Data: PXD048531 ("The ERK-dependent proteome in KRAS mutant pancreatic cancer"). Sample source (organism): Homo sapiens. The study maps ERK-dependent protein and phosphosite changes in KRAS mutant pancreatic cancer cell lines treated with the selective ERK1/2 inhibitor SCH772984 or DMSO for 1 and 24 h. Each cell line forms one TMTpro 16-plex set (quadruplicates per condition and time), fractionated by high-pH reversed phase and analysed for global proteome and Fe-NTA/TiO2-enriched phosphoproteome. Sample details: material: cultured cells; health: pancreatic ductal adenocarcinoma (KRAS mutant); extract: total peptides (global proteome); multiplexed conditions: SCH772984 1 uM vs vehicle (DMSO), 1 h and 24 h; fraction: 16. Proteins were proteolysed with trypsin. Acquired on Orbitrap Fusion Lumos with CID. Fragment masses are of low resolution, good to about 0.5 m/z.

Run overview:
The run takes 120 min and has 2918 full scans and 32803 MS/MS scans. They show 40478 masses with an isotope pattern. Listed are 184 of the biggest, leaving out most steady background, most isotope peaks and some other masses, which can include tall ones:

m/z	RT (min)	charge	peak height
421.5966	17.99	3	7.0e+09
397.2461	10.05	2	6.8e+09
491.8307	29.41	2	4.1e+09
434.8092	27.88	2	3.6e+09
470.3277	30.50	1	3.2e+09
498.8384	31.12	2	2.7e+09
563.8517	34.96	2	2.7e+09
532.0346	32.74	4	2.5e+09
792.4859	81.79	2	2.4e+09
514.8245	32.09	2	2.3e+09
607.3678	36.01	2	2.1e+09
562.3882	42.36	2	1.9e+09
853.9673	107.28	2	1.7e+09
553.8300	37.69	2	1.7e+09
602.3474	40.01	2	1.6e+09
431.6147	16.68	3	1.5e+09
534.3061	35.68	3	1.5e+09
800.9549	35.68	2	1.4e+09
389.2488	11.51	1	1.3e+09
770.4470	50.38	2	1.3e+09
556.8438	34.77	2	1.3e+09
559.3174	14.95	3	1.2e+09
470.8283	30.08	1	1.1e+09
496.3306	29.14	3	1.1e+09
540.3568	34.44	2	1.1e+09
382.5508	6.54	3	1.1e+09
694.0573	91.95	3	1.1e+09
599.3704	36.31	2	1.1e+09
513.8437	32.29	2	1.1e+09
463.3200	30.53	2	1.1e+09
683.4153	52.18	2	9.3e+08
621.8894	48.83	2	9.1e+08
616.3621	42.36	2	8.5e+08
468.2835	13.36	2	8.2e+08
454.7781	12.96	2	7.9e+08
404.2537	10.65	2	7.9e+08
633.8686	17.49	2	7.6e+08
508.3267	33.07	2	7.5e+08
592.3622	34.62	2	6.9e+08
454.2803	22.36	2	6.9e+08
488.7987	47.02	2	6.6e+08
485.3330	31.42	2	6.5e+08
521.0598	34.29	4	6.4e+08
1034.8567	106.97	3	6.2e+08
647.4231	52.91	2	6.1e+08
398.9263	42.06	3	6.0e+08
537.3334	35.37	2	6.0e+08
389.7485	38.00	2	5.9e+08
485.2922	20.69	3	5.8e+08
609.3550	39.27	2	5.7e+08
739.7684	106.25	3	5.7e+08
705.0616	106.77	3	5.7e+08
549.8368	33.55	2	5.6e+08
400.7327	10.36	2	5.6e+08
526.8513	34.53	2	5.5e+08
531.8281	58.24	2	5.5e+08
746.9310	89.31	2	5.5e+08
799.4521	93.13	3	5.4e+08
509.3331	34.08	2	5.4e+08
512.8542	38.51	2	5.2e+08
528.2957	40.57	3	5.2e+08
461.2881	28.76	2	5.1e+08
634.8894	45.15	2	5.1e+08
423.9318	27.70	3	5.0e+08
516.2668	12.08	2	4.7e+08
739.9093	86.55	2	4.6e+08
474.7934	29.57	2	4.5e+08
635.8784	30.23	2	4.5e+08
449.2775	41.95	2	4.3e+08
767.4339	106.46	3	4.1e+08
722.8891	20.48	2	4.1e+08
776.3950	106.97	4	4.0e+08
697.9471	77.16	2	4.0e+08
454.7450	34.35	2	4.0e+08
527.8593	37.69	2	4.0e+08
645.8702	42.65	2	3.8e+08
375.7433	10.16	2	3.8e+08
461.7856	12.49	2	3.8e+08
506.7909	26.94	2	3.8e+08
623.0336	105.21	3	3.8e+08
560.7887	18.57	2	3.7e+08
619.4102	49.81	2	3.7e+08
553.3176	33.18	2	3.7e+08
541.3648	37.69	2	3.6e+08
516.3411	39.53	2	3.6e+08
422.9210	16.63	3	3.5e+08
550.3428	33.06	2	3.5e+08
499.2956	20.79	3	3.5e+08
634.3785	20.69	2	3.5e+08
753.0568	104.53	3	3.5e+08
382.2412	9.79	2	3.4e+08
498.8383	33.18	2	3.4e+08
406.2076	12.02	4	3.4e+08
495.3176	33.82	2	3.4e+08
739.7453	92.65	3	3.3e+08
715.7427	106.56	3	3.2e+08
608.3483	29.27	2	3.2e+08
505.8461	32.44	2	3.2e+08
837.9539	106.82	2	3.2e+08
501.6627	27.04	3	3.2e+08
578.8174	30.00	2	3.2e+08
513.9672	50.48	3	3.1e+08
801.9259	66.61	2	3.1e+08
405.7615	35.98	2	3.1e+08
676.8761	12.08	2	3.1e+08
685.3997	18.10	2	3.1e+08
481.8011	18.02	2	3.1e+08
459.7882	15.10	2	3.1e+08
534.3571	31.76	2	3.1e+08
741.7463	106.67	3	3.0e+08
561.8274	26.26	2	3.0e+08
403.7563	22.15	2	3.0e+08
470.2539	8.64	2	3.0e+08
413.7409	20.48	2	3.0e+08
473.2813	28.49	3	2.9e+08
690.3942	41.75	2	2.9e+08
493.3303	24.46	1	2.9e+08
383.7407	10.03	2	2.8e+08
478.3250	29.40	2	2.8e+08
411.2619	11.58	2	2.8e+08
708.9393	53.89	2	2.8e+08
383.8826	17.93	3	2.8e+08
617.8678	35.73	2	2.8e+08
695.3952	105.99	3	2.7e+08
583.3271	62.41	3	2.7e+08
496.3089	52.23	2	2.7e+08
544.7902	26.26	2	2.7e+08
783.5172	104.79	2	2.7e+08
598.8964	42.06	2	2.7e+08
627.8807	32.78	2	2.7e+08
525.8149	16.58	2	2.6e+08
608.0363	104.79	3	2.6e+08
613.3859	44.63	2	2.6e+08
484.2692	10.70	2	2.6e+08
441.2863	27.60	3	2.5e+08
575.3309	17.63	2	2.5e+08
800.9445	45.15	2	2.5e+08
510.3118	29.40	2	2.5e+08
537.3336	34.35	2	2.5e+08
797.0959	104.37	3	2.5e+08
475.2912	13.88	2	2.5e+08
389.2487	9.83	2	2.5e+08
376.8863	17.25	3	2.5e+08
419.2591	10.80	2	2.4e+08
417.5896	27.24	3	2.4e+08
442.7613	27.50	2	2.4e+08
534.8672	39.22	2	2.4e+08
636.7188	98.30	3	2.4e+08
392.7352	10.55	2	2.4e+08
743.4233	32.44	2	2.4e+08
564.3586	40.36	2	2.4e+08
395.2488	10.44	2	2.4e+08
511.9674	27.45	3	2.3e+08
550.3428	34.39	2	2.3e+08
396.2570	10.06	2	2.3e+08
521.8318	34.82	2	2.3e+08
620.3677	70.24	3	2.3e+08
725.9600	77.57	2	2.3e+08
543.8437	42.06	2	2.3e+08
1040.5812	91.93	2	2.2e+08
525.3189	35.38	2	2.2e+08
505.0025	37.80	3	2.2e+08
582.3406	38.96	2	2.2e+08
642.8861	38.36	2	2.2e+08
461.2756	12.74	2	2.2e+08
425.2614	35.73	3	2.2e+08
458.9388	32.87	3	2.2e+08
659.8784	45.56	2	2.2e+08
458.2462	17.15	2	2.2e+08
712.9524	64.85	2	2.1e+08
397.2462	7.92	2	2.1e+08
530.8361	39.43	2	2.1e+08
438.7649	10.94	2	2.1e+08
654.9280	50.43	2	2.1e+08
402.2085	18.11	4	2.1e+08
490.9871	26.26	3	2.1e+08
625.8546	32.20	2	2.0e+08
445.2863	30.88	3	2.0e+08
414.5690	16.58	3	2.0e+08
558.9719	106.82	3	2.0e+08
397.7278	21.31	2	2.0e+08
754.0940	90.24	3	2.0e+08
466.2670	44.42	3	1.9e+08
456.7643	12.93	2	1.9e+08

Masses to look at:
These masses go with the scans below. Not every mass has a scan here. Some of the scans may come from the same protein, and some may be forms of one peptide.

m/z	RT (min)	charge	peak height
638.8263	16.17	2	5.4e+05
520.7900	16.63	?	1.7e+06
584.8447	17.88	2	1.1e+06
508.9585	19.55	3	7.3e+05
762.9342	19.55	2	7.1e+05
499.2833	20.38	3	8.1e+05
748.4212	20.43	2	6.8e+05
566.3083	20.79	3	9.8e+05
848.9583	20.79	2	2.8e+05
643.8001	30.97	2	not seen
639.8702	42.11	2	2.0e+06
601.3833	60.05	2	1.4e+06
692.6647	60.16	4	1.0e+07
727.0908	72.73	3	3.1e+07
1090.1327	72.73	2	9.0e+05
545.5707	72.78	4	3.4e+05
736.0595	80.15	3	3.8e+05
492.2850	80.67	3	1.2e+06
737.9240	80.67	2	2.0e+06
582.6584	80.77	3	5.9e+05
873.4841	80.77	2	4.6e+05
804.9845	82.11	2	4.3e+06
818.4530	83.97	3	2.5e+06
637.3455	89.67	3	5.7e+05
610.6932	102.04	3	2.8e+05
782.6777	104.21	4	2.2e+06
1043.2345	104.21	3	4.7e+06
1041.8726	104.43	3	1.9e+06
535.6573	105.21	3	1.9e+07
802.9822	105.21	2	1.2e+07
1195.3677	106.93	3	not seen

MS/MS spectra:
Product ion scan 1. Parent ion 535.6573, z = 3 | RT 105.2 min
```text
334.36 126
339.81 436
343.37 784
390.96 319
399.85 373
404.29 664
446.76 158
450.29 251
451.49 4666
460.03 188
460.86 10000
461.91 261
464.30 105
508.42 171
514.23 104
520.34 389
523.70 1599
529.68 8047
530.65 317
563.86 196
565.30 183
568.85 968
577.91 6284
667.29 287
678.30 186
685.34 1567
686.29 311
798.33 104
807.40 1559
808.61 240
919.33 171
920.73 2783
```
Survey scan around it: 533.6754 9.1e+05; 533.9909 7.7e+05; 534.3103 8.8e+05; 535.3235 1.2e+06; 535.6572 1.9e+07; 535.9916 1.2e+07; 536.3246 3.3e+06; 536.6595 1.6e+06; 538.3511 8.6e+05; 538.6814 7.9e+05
Top hit: (tmtpro)-M(ox)ILELFSK(tmtpro), probability 99%
Source protein: Glutathione S-transferase omega-1 (GSTO1, P78417)
Fragment assignments:
y3++	343.37
y4++	399.85
b4++	404.29
y1	451.49
b5++	460.86
y2-H2O	520.34
p-H2O+++	529.68
y3-H2O	667.29
y3	685.34
y3 isotope	686.29
b4	807.40
b5	920.73

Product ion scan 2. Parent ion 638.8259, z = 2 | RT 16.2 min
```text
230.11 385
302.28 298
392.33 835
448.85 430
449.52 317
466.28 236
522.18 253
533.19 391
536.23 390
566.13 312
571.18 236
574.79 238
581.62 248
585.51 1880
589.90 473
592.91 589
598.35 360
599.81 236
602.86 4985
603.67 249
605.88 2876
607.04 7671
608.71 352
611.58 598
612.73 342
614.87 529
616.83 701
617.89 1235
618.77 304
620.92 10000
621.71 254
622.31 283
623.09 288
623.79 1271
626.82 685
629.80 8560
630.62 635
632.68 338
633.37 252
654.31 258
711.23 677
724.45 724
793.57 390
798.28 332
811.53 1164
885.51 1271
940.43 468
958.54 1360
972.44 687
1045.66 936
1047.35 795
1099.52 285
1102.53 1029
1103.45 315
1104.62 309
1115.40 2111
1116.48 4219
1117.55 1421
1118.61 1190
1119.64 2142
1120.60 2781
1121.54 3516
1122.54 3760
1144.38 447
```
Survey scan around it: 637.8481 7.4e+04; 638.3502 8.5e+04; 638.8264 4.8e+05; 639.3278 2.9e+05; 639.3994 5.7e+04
Top hit: (tmtpro)-SSSGTSFSGR, probability 99%
Source protein: Nuclear pore complex protein Nup153 (NUP153, P49790)
Fragment assignments:
y3-NH3	302.28
b1	392.33
y4	466.28
p-H2O++	629.80
y6	654.31
b5	724.45
b6-H2O	793.57
b6	811.53
y9	885.51
b7	958.54
b8	1045.66
b9	1102.53
b9 isotope	1103.45

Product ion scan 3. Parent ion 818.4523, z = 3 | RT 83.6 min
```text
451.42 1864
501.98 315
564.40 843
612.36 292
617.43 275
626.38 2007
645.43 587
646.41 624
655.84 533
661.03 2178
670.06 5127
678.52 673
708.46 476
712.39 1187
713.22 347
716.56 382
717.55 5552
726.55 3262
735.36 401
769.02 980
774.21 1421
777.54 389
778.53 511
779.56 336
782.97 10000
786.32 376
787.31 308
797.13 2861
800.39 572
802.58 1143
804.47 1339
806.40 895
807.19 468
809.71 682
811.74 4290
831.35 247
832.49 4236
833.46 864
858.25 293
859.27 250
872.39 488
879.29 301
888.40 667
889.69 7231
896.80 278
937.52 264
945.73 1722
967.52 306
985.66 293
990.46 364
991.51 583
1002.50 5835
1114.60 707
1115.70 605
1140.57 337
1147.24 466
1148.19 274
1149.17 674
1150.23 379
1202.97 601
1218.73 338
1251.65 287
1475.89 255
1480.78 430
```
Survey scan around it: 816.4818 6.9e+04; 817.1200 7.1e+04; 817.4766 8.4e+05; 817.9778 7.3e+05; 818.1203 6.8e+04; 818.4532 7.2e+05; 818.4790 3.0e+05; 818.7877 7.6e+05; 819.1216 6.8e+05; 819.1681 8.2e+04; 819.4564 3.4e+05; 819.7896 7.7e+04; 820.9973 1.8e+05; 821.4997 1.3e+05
Top hit: (tmtpro)-QQQDYFHSILGPGNIK(tmtpro), probability 99%
Source protein: Ubiquitin carboxyl-terminal hydrolase 8 (USP8, P40818)
Fragment assignments:
y1	451.42
y7++	501.98
y2	564.40
b7++	626.38
b8-H2O++	661.03
b8++	670.06
y3	678.52
y4-H2O or b9-H2O++	717.55
b9++	726.55
b10-H2O++	774.21
b10++	782.97
b11-H2O++	802.58
b4	804.47
b11++	811.74
y5	832.49
y5 isotope	833.46
b13++	888.40
y6	889.69
b14++	945.73
b5	967.52
y7-NH3	985.66
y7 or b15++	1002.50
b6	1114.60
y9	1202.97
b7	1251.65

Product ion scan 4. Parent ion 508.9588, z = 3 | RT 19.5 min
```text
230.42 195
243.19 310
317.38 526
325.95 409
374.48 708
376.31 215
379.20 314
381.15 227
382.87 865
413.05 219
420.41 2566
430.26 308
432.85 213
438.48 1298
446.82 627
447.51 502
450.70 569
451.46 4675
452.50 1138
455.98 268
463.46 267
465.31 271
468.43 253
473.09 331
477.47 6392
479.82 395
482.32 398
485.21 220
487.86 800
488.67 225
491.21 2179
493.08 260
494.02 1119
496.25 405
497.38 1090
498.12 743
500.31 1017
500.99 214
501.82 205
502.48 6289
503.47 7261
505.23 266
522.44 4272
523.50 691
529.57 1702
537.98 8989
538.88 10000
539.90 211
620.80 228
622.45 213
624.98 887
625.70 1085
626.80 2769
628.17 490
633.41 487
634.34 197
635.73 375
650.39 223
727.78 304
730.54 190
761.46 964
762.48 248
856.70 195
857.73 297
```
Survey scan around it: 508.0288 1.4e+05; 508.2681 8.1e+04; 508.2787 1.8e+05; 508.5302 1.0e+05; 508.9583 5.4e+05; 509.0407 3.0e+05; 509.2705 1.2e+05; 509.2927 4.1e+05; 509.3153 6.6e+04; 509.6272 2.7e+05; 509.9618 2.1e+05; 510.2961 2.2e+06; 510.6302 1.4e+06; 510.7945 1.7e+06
Top hit: (tmtpro)-AEGAQNQAK(tmtpro), probability 99%
Source protein: Ribosome-binding protein 1 (RRBP1, Q9P2E9)
Fragment assignments:
b1	376.31
y4++	382.87
b6++	438.48
y5++	446.82
y1	451.46
y1 isotope	452.50
a2	477.47
y6++	482.32
b7++	502.48
y2	522.44
y2 isotope	523.50
b8++	537.98
y3	650.39
b5	761.46
b5 isotope	762.48

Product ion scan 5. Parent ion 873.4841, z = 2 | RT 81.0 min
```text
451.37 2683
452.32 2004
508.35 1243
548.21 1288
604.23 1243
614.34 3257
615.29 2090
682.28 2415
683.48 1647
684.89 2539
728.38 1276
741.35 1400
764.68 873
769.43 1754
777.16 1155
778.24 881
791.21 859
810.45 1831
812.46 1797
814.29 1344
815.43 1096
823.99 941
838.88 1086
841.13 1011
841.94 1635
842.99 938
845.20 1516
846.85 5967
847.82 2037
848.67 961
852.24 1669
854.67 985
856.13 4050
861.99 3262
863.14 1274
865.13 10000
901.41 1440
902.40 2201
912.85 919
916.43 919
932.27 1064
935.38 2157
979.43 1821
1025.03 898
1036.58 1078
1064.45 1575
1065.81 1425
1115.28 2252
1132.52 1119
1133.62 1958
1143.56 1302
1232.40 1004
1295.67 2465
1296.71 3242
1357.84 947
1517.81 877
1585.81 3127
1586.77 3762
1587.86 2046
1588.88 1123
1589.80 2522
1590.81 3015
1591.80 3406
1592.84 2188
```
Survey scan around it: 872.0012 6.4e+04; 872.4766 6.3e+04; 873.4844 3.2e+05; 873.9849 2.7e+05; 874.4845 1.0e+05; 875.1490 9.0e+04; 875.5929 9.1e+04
Top hit: (tmtpro)-FTEYSSLYK(tmtpro), probability 99%
Source protein: Zinc finger protein 143 (ZNF143, P52747) (or a close relative)
Fragment assignments:
y1	451.37
b1	452.32
y2	614.34
b3	682.28
y5	901.41
b7	1132.52
b8	1295.67

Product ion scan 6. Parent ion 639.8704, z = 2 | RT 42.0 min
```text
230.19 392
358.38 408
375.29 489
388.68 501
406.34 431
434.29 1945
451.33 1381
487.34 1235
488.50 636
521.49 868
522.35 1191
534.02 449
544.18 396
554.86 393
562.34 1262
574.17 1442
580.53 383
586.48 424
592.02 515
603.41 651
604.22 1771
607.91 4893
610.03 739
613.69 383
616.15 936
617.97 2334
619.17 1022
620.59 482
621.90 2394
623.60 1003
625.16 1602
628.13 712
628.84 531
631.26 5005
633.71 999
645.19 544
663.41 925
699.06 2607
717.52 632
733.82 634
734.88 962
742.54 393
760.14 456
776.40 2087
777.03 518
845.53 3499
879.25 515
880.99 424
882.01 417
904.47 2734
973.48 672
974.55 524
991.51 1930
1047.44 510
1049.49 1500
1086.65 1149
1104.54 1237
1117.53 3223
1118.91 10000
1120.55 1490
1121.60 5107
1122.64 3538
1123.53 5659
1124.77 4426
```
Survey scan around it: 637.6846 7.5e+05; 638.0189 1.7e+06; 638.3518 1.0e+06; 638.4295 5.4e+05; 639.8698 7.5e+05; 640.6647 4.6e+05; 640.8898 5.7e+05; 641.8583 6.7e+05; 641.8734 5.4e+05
Top hit: (tmtpro)-EQTLQSLR, probability 99%
Source protein: Serine/threonine-protein kinase SIK3 (SIK3, Q9Y2K2)
Fragment assignments:
y3	375.29
a1	406.34
b1	434.29
b2-H2O	544.18
b2	562.34
p-H2O++	631.26
b3	663.41
y6	717.52
b4	776.40
y7	845.53
b5	904.47
b6-H2O	973.48
b6	991.51
b7-H2O	1086.65
b7	1104.54

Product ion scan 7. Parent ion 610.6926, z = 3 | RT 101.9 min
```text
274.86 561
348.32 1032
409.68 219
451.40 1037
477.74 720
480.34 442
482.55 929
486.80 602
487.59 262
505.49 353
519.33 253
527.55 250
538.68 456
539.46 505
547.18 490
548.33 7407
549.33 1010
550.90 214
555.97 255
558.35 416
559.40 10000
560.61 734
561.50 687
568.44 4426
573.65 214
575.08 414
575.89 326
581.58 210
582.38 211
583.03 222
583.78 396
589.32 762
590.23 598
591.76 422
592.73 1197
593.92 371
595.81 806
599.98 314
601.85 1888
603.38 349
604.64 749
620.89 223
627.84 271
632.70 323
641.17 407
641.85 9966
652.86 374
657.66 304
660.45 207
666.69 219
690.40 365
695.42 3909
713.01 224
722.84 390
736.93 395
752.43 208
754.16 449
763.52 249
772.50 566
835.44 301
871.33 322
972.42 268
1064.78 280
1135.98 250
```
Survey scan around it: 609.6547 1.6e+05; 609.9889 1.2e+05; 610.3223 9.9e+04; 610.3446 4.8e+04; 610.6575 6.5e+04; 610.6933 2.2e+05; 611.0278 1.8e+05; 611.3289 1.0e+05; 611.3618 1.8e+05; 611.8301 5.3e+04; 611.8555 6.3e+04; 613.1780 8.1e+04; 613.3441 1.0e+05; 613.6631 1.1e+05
Top hit: (tmtpro)-AGDPILTYFPK(tmtpro), probability 95%
Source protein: Tectonic-3 (TCTN3, Q6NUS6)
Fragment assignments:
a1 or y3++	348.32
y1	451.40
y5++	480.34
y2 or b3	548.33
b8-H2O++	559.40
b8++	568.44
y8++ or b9++	641.85
y3	695.42
b7	972.42

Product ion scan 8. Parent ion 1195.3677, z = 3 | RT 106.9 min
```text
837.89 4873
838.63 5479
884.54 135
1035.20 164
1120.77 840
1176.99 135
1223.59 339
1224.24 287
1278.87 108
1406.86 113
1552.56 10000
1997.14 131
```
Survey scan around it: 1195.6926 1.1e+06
Top hit: (tmtpro)-APAVAVAPTPVQPPIIVAPVATVPAM(ox)PQEK(tmtpro), probability 60%
Source protein: Ribosome-binding protein 1 (RRBP1, Q9P2E9), if the peptide is right
Fragment assignments:
b7	884.54
y7	1120.77
b23-H2O++	1223.59
b11	1278.87
b12	1406.86
b18	1997.14

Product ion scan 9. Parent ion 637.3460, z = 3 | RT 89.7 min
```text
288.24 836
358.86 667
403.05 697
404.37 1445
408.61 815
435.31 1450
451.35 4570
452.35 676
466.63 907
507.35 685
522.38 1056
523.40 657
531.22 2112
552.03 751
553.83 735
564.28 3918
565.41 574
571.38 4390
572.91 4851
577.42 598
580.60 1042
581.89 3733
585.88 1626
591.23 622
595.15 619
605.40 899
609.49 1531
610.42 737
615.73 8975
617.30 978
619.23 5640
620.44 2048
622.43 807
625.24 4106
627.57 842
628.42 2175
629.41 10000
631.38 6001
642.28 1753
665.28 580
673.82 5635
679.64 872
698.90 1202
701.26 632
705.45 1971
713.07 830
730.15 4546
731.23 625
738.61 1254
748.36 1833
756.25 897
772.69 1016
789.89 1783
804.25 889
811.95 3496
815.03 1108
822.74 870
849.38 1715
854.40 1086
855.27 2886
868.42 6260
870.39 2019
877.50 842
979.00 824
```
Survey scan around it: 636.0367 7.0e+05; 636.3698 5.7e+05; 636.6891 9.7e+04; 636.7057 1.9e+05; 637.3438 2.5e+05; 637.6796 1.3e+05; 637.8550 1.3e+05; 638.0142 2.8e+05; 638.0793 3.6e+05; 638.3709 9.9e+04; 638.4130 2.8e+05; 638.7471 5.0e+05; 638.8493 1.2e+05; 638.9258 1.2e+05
Top hit: (tmtpro)-TVAEVQETLAEM(ox)IR, probability 90%
Source protein: Gem-associated protein 5 (GEMIN5, Q8TEQ6)
Fragment assignments:
y2	288.24
y3	435.31
b7-H2O++	522.38
b7++	531.22
y9++	553.83
y4	564.28
y4 isotope	565.41
b8-H2O++	572.91
b8++	581.89
y5-H2O	617.30
b9-H2O++	629.41
p-H2O+++	631.38
b10++	673.82
b4	705.45
b11++	738.61
y6	748.36
b12++	811.95
y7	849.38
b13++	868.42

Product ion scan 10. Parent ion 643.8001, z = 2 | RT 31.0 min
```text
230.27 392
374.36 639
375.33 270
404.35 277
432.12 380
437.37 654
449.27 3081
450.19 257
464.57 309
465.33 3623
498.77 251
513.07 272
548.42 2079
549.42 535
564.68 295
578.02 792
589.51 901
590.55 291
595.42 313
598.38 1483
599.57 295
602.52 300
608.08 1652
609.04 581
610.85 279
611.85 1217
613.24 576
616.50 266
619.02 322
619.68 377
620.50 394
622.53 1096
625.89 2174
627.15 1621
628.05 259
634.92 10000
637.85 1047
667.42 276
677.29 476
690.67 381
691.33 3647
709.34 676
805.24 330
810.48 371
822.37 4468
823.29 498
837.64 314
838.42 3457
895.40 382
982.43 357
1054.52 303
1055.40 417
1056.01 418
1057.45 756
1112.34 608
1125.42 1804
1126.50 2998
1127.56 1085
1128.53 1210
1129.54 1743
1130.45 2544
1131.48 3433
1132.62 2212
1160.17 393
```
Top hit: (tmtpro)-C(cam)PFEGC(cam)GR, probability 99%
Source protein: Zinc finger protein 143 (ZNF143, P52747) (or a close relative)
Fragment assignments:
y4-NH3	432.12
a1	437.37
y4	449.27
y4 isotope	450.19
b1	465.33
p-H2O++	634.92
b3-H2O	691.33
b3	709.34
y7-NH3	805.24
y7	822.37
y7 isotope	823.29
b4	838.42
b5	895.40
b6	1055.40

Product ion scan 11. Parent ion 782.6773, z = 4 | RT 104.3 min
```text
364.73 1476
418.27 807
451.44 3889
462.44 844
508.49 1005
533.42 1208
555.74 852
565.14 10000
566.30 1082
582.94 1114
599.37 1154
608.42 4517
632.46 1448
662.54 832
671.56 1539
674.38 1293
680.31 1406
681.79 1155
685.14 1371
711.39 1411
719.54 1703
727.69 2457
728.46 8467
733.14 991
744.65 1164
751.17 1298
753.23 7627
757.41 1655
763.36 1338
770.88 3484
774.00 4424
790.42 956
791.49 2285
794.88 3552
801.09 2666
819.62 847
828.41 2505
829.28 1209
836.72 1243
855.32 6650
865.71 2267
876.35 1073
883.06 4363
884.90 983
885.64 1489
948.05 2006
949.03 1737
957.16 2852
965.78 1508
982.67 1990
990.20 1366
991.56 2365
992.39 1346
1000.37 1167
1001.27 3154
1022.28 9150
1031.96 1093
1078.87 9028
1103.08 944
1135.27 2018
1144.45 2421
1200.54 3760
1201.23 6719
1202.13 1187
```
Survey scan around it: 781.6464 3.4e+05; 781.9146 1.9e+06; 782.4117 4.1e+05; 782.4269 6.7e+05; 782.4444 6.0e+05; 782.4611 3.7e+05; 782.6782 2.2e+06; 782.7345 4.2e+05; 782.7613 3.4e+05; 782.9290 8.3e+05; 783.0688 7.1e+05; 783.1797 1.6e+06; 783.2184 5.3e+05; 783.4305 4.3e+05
Top hit: (tmtpro)-IIDSGPQLSGSLDYNVVHSLYNK(tmtpro), probability 99%
Source protein: Protein FAM91A1 (FAM91A1, Q658Y4)
Fragment assignments:
b1	418.27
y1	451.44
y6++	533.42
y2 or b8++	565.14
y7++	582.94
b11-H2O++	671.56
b11++	680.31
y3-NH3	711.39
y3	728.46
y10++	770.88
b5	790.42
b13++	794.88
y11++ or y20+++	828.41
y12++	884.90
y14++	957.16
b16++	982.67
b19-H2O++	1135.27
b19++	1144.45
b20++	1200.54

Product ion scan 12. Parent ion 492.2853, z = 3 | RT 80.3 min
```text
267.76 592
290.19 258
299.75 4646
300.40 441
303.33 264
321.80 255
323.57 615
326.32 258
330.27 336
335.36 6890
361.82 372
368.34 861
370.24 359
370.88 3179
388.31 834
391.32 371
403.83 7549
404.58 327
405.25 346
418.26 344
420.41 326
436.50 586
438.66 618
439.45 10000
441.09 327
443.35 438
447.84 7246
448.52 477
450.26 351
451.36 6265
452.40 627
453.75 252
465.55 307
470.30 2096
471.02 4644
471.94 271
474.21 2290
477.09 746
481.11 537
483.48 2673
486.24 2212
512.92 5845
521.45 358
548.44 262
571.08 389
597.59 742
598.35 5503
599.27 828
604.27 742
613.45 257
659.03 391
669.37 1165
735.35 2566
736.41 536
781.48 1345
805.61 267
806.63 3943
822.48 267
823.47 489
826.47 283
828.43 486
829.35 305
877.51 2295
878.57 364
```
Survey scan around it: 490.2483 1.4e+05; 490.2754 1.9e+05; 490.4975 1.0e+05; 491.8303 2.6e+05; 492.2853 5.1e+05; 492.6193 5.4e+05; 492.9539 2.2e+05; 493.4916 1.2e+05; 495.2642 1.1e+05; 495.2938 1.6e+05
Top hit: (tmtpro)-LWMAAM(ox)K(tmtpro), probability 99%
Source protein: Glutathione S-transferase omega-1 (GSTO1, P78417)
Fragment assignments:
y2++	299.75
y3++	335.36
b3++	368.34
y4++	370.88
b4++	403.83
b1	418.26
b5++	439.45
y1	451.36
y1 isotope	452.40
p-H2O+++	486.24
b6++	512.92
y2	598.35
y2 isotope	599.27
y3	669.37
b3	735.35
b3 isotope	736.41
b5	877.51
b5 isotope	878.57

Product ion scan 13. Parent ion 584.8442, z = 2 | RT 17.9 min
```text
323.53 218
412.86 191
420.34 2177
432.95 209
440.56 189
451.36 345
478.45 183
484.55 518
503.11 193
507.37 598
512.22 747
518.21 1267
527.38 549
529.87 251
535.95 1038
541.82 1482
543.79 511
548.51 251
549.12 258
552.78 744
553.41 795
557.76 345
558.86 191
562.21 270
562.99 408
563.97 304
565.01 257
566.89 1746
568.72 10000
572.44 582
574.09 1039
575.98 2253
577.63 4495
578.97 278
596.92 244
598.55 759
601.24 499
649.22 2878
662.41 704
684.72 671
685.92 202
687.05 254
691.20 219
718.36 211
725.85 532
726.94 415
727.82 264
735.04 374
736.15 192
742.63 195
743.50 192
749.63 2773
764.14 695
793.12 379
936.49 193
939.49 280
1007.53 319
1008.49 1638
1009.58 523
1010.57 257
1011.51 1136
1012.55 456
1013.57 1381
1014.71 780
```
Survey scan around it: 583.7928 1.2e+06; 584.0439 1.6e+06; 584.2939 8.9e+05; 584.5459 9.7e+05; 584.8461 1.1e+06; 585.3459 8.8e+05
Top hit: not identified

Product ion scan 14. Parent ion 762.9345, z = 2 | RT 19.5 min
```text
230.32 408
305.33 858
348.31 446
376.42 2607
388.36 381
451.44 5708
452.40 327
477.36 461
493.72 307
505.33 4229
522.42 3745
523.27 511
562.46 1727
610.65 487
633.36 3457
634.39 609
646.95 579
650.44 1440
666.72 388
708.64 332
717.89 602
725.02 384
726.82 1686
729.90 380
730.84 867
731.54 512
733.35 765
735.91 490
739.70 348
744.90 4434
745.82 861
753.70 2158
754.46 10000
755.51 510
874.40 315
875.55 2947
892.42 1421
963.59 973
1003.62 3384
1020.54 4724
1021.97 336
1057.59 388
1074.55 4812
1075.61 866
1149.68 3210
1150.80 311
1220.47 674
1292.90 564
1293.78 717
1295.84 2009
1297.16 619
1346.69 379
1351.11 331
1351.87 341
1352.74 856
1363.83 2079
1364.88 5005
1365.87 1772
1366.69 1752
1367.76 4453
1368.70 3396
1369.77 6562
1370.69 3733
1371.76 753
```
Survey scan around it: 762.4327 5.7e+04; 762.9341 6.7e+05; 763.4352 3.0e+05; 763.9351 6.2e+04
Same neutral mass as scan 4, in a different charge state and at about the same time. Shared peaks include scan 4's b1, y1, y2 and y3.
Top hit: (tmtpro)-AEGAQNQAK(tmtpro), probability 99%
Source protein: Ribosome-binding protein 1 (RRBP1, Q9P2E9)
Fragment assignments:
a1	348.31
b1	376.42
y1	451.44
y1 isotope	452.40
a2	477.36
b2	505.33
y2	522.42
y2 isotope	523.27
b3	562.46
b4	633.36
b4 isotope	634.39
y3	650.44
p-H2O++	753.70
b6	875.55
y5	892.42
y6	963.59
b7	1003.62
y7	1020.54
b8-NH3	1057.59
b8	1074.55
b8 isotope	1075.61
y8	1149.68
y8 isotope	1150.80

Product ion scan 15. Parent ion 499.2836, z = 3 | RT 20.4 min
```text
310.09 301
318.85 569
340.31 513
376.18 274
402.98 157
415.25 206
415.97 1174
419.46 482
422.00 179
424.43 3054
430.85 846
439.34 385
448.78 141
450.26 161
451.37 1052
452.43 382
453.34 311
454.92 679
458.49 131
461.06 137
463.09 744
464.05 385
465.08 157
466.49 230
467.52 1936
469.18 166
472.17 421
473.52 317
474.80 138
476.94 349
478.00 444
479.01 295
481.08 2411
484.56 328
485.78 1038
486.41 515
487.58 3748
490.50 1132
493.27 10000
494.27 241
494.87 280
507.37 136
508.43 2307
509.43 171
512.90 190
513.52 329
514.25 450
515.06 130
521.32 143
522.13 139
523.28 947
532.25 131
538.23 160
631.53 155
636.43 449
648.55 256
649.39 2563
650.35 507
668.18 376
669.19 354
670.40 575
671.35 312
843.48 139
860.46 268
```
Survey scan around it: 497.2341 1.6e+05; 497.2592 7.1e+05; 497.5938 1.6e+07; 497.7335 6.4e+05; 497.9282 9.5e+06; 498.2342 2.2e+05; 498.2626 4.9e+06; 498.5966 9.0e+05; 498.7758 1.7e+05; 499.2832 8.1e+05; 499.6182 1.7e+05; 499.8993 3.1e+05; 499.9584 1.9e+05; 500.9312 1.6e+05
Top hit: (tmtpro)-AEGSPNQGK(tmtpro), probability 99%
Source protein: Ribosome-binding protein 1 (RRBP1, Q9P2E9)
Fragment assignments:
y5++	424.43
b6++	430.85
y1	451.37
y1 isotope	452.43
b7-H2O++	485.78
y2-H2O	490.50
p-H2O+++	493.27
y2	508.43
y2 isotope	509.43
b8++	523.28
y3	636.43
b4	649.39
b4 isotope	650.35
b6	860.46

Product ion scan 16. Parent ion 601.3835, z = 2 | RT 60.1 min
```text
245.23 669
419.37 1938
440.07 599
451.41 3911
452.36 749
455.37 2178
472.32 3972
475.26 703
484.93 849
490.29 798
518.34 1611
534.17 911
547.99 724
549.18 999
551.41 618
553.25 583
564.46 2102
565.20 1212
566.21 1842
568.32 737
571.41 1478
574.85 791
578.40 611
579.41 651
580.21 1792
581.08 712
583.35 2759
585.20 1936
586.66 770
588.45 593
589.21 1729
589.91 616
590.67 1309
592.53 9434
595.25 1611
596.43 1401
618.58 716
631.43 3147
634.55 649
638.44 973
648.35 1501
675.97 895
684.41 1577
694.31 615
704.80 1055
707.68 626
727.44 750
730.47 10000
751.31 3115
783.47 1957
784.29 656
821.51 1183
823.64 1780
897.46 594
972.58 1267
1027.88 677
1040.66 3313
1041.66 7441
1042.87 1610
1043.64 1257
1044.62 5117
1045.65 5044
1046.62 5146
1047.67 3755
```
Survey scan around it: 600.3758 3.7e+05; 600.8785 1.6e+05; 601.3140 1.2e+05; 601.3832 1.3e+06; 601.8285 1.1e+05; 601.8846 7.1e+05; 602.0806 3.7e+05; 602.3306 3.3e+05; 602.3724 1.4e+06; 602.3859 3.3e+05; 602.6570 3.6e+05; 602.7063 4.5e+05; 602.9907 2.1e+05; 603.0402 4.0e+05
Top hit: (tmtpro)-NVLVPLSR, probability 98%
Source protein: Zinc finger protein 800 (ZNF800, Q2TB10)
Fragment assignments:
y2-NH3	245.23
b1	419.37
y4	472.32
a2	490.29
b2	518.34
y5	571.41
p-H2O++	592.53
b3	631.43
y6	684.41
b4	730.47
y7	783.47
y7 isotope	784.29

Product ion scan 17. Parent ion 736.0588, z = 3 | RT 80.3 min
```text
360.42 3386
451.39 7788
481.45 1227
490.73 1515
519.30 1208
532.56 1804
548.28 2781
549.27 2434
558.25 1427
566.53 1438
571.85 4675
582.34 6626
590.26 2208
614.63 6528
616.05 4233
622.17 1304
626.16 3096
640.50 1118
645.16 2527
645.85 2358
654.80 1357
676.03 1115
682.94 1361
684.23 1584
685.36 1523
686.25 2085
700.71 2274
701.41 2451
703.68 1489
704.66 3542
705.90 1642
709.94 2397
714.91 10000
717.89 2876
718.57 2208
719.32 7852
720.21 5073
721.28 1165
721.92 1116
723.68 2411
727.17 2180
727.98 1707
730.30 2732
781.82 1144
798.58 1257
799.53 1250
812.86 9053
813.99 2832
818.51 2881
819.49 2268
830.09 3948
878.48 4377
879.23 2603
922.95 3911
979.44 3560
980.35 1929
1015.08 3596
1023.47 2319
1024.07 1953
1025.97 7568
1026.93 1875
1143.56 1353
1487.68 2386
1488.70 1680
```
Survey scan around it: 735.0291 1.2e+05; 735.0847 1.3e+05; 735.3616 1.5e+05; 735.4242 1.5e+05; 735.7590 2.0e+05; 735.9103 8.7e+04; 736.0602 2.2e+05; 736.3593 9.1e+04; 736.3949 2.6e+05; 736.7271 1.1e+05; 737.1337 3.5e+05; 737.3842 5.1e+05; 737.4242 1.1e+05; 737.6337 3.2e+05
Top hit: (tmtpro)-TIAC(cam)NDYFVVHMK(tmtpro), probability 99%
Source protein: Protein S100-A10 (S100A10, P60903)
Fragment assignments:
y3++	360.42
y1	451.39
b6-H2O++	481.45
b6++	490.73
b2	519.30
b7++	571.85
y2	582.34
b3	590.26
y7++	614.63
b8++	645.16
y3-H2O	701.41
y3	719.32
p-H2O+++	730.30
b11++	812.86
y4	818.51
b12++	878.48
b6	979.44
b6 isotope	980.35
b10	1487.68
b10 isotope	1488.70

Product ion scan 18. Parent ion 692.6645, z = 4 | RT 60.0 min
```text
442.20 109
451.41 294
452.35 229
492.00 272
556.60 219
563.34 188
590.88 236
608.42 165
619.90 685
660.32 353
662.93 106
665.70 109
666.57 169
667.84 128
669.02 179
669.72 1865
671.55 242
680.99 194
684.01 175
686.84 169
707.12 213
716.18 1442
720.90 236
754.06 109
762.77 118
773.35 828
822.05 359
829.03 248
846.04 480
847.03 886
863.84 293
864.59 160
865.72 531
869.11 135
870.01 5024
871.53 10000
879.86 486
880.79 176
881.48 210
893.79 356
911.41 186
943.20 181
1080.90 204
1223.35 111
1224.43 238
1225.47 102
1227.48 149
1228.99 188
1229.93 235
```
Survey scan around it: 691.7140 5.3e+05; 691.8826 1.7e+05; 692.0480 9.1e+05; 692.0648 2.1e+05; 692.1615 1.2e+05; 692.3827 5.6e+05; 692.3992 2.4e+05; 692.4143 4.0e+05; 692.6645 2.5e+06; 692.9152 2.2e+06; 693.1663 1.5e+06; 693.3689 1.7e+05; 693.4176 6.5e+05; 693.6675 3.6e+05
Top hit: (tmtpro)-FGVSSESK(tmtpro)PEEVK(tmtpro)K(tmtpro), probability 99%
Source protein: Nuclear pore complex protein Nup153 (NUP153, P49790)
Fragment assignments:
y1	451.41
y3++	492.00
y4++	556.60
y7+++	590.88
y8+++	619.90
y6++	669.72
b8++	716.18
y11+++	720.90
b13+++	773.35
b10++	829.03
y2-H2O	865.72
b11++	893.79
y11++	1080.90

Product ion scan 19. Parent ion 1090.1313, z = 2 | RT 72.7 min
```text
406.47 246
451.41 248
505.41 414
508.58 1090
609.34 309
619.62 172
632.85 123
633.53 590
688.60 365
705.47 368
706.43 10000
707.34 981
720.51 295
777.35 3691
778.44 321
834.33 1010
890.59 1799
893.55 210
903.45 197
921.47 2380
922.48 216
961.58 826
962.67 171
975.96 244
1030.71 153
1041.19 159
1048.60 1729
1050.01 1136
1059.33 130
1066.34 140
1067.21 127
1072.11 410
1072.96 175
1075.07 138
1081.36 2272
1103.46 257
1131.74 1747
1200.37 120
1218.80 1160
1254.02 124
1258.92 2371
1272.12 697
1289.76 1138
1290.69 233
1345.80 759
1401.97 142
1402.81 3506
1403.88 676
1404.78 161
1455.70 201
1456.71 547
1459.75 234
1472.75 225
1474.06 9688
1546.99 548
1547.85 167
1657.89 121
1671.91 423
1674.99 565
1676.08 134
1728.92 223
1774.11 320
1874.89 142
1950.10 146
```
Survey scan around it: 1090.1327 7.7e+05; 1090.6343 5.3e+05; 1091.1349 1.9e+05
Top hit: (tmtpro)-TVQSNSPISALAPTGK(tmtpro), probability 99%
Source protein: Vesicle-associated membrane protein-associated protein B/C (VAPB, O95292)
Fragment assignments:
b1	406.47
y1	451.41
b2	505.41
y2	508.58
y3	609.34
b3	633.53
y4-H2O	688.60
y4	706.43
y4 isotope	707.34
b4	720.51
y5	777.35
y5 isotope	778.44
b5	834.33
y6	890.59
a6	893.55
b6	921.47
b6 isotope	922.48
y7	961.58
y7 isotope	962.67
y8	1048.60
p-H2O++	1081.36
b8	1131.74
b9	1218.80
y10	1258.92
b10	1289.76
b10 isotope	1290.69
y11	1345.80
b11	1402.81
b11 isotope	1403.88
b12-H2O	1455.70
b12-NH3	1456.71
y12	1459.75
b12	1474.06
y13	1546.99
y13 isotope	1547.85
b14	1671.91
y14	1674.99
y14 isotope	1676.08
b15	1728.92
y15	1774.11

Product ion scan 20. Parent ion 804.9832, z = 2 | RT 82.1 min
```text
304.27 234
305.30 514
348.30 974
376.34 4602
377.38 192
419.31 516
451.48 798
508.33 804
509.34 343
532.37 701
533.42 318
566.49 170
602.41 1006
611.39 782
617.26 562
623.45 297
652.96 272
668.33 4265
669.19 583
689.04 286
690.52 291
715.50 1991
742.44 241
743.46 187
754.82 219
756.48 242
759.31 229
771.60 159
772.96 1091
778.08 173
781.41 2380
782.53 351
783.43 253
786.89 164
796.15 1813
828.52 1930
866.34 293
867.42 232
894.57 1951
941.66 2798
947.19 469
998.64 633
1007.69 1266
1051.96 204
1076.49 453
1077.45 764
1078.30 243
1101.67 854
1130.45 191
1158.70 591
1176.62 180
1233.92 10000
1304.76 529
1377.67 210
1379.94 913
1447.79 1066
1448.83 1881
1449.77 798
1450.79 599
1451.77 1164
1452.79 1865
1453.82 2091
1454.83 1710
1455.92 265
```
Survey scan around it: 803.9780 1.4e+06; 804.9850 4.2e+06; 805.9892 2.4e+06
Top hit: (tmtpro)-APEILLGC(cam)K(tmtpro), probability 99%
Source protein: Cyclin-dependent kinase 2 (CDK2, P24941)
Fragment assignments:
a1	348.30
b1	376.34
b1 isotope	377.38
y1	451.48
b3	602.41
y2	611.39
y3	668.33
y3 isotope	669.19
b4	715.50
y4	781.41
y4 isotope	782.53
p-H2O++	796.15
b5	828.52
y5	894.57
b6	941.66
b7	998.64
y6	1007.69
b8	1158.70
y8	1233.92

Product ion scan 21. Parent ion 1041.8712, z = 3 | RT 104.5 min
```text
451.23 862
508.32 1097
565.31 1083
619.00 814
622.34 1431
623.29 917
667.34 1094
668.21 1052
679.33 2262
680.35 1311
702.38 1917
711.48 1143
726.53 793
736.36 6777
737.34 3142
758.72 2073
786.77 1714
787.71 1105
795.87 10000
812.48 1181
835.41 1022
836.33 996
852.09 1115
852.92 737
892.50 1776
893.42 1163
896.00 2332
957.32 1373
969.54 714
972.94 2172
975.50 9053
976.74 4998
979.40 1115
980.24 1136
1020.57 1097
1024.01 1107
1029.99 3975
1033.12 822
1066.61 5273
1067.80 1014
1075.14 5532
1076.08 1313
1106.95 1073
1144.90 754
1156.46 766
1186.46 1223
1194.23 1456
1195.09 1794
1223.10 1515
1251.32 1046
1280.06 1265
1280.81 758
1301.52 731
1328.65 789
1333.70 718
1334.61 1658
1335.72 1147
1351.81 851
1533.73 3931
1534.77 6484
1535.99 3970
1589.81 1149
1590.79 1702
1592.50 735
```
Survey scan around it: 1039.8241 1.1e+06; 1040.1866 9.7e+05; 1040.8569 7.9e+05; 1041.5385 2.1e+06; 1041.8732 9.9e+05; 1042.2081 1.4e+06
Top hit: (tmtpro)-ESGFSYPNFSLPAAN(deam)GLSSGVGGGGGK(tmtpro), probability 90%
Source protein: Nuclear pore complex protein Nup153 (NUP153, P49790)
Fragment assignments:
y1	451.23
y2	508.32
y3	565.31
y12++	619.00
y4	622.34
y13-H2O++ or b9++	667.34
y5	679.33
y5 isotope	680.35
y6	736.36
y6 isotope	737.34
y16++	795.87
b5	812.48
y7	835.41
y8	892.50
y8 isotope	893.42
y18++	896.00
y19++	969.54
b16++	972.94
b6	975.50
y9	979.40
b17-H2O++	1020.57
b17++	1029.99
y10	1066.61
y10 isotope	1067.80
y21++	1075.14
b20++	1144.90
y22++	1156.46
b8	1186.46
b22++	1223.10
b24++	1280.06
y13-NH3	1334.61
y13-NH3 isotope	1335.72
y13	1351.81
b11	1533.73
y16	1590.79

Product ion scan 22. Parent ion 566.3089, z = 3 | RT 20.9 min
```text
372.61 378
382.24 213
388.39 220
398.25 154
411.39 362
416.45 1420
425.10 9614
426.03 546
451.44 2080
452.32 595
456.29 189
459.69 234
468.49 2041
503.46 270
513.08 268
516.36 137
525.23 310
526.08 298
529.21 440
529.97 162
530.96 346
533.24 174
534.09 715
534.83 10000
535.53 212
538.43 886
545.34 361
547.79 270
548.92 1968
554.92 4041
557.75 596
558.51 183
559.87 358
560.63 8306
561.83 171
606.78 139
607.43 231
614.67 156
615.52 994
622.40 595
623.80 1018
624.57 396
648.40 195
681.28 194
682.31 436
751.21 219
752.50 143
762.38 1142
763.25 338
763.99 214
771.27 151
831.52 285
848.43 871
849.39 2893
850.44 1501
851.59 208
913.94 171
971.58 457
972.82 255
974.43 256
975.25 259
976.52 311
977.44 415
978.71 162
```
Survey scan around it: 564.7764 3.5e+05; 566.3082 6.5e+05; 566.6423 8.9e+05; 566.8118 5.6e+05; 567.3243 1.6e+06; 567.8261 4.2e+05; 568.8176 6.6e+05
Top hit: (tmtpro)-ANASNSPEGNK(tmtpro), probability 99%
Source protein: Zinc finger protein 800 (ZNF800, Q2TB10)
Fragment assignments:
b6++ or y5++	425.10
y1	451.44
y1 isotope	452.32
y6++	468.49
y7++	525.23
b8++	538.43
p-H2O+++	560.63
y3	622.40
b10++	623.80
b5	762.38
b5 isotope	763.25
y5	848.43
b6	849.39
b6 isotope	850.44

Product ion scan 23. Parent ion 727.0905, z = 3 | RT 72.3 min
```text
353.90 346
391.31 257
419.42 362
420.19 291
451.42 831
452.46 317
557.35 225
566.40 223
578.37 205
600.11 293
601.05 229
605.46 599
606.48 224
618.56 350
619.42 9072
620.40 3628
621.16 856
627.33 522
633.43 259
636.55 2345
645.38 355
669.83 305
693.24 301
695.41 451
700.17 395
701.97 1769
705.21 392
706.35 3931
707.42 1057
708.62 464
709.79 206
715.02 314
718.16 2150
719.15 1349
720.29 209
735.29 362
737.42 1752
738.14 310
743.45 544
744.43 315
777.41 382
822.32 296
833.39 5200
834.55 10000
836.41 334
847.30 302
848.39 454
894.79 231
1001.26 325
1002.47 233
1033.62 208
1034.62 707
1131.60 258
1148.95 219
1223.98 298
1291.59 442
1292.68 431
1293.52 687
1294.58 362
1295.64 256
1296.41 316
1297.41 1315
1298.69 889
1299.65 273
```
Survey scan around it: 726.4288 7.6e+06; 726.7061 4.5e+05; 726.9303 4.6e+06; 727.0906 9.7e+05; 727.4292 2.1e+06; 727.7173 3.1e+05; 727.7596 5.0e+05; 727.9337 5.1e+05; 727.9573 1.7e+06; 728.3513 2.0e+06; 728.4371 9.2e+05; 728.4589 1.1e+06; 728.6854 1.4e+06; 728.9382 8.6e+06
Same neutral mass as scan 19, at another charge and at about the same time. Shared peaks include that scan's b3, b5, b8, y1 and y4.
Top hit: (tmtpro)-TVQSNSPISALAPTGK(tmtpro), probability 90%
Source protein: Vesicle-associated membrane protein-associated protein B/C (VAPB, O95292)
Fragment assignments:
y1	451.42
y1 isotope	452.46
b8++	566.40
a3	605.46
b3	633.43
b10-H2O++	636.55
b11++	701.97
y4	706.35
y4 isotope	707.42
b12++	737.42
b5	834.55
b8	1131.60

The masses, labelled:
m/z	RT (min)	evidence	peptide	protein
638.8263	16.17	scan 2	(tmtpro)-SSSGTSFSGR	NUP153
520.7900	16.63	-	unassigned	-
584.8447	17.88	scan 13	unassigned	-
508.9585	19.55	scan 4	(tmtpro)-AEGAQNQAK(tmtpro)	RRBP1
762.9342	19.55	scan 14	(tmtpro)-AEGAQNQAK(tmtpro)	RRBP1
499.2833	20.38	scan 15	(tmtpro)-AEGSPNQGK(tmtpro)	RRBP1
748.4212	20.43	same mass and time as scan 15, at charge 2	(tmtpro)-AEGSPNQGK(tmtpro)	RRBP1
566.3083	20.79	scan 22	(tmtpro)-ANASNSPEGNK(tmtpro)	ZNF800
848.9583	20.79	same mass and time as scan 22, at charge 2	(tmtpro)-ANASNSPEGNK(tmtpro)	ZNF800
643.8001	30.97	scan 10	(tmtpro)-C(cam)PFEGC(cam)GR	ZNF143 (or a close relative)
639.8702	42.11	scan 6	(tmtpro)-EQTLQSLR	SIK3
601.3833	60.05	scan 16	(tmtpro)-NVLVPLSR	ZNF800
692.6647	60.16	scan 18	(tmtpro)-FGVSSESK(tmtpro)PEEVK(tmtpro)K(tmtpro)	NUP153
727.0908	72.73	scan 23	(tmtpro)-TVQSNSPISALAPTGK(tmtpro)	VAPB
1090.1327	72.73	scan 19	(tmtpro)-TVQSNSPISALAPTGK(tmtpro)	VAPB
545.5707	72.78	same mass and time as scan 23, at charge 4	(tmtpro)-TVQSNSPISALAPTGK(tmtpro)	VAPB
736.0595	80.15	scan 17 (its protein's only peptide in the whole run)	(tmtpro)-TIAC(cam)NDYFVVHMK(tmtpro)	S100A10 (rests on one peptide)
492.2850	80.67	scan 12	(tmtpro)-LWMAAM(ox)K(tmtpro)	GSTO1
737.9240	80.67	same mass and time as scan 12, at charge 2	(tmtpro)-LWMAAM(ox)K(tmtpro)	GSTO1
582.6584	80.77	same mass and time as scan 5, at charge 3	(tmtpro)-FTEYSSLYK(tmtpro)	ZNF143 (or a close relative)
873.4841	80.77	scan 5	(tmtpro)-FTEYSSLYK(tmtpro)	ZNF143 (or a close relative)
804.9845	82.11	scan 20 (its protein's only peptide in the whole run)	(tmtpro)-APEILLGC(cam)K(tmtpro)	CDK2 (rests on one peptide)
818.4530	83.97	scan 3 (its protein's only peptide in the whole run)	(tmtpro)-QQQDYFHSILGPGNIK(tmtpro)	USP8 (rests on one peptide)
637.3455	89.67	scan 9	(tmtpro)-TVAEVQETLAEM(ox)IR	GEMIN5
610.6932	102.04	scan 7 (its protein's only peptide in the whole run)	(tmtpro)-AGDPILTYFPK(tmtpro)	TCTN3 (rests on one peptide)
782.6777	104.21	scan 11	(tmtpro)-IIDSGPQLSGSLDYNVVHSLYNK(tmtpro)	FAM91A1
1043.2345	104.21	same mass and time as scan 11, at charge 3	(tmtpro)-IIDSGPQLSGSLDYNVVHSLYNK(tmtpro)	FAM91A1
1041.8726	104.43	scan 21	(tmtpro)-ESGFSYPNFSLPAAN(deam)GLSSGVGGGGGK(tmtpro)	NUP153
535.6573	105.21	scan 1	(tmtpro)-M(ox)ILELFSK(tmtpro)	GSTO1
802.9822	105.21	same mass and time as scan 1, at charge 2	(tmtpro)-M(ox)ILELFSK(tmtpro)	GSTO1
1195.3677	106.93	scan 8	(tmtpro)-APAVAVAPTPVQPPIIVAPVATVPAM(ox)PQEK(tmtpro) (uncertain)	RRBP1, if the peptide is right

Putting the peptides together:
- Scans 1 and 12: 2 peptides of Glutathione S-transferase omega-1 (GSTO1, P78417). These scans cover residues 115-122 and 201-207 of its 241 residues.
- Scans 2, 18 and 21: 3 peptides of Nuclear pore complex protein Nup153 (NUP153, P49790). These scans cover residues 422-448, 961-974 and 1456-1465 of its 1475 residues.
- Scans 4, 14 and 15: 2 peptides of Ribosome-binding protein 1 (RRBP1, Q9P2E9). These scans cover residues 292-300 and 580-588 of its 1410 residues. Scan 8 may belong here too.
- Scans 5 and 10: 2 peptides of Zinc finger protein 143 (ZNF143, P52747). These scans cover residues 329-336 and 398-406 of its 638 residues. Each could also come from a close relative.
- Scans 16 and 22: 2 peptides of Zinc finger protein 800 (ZNF800, Q2TB10). These scans cover residues 280-287 and 642-652 of its 664 residues.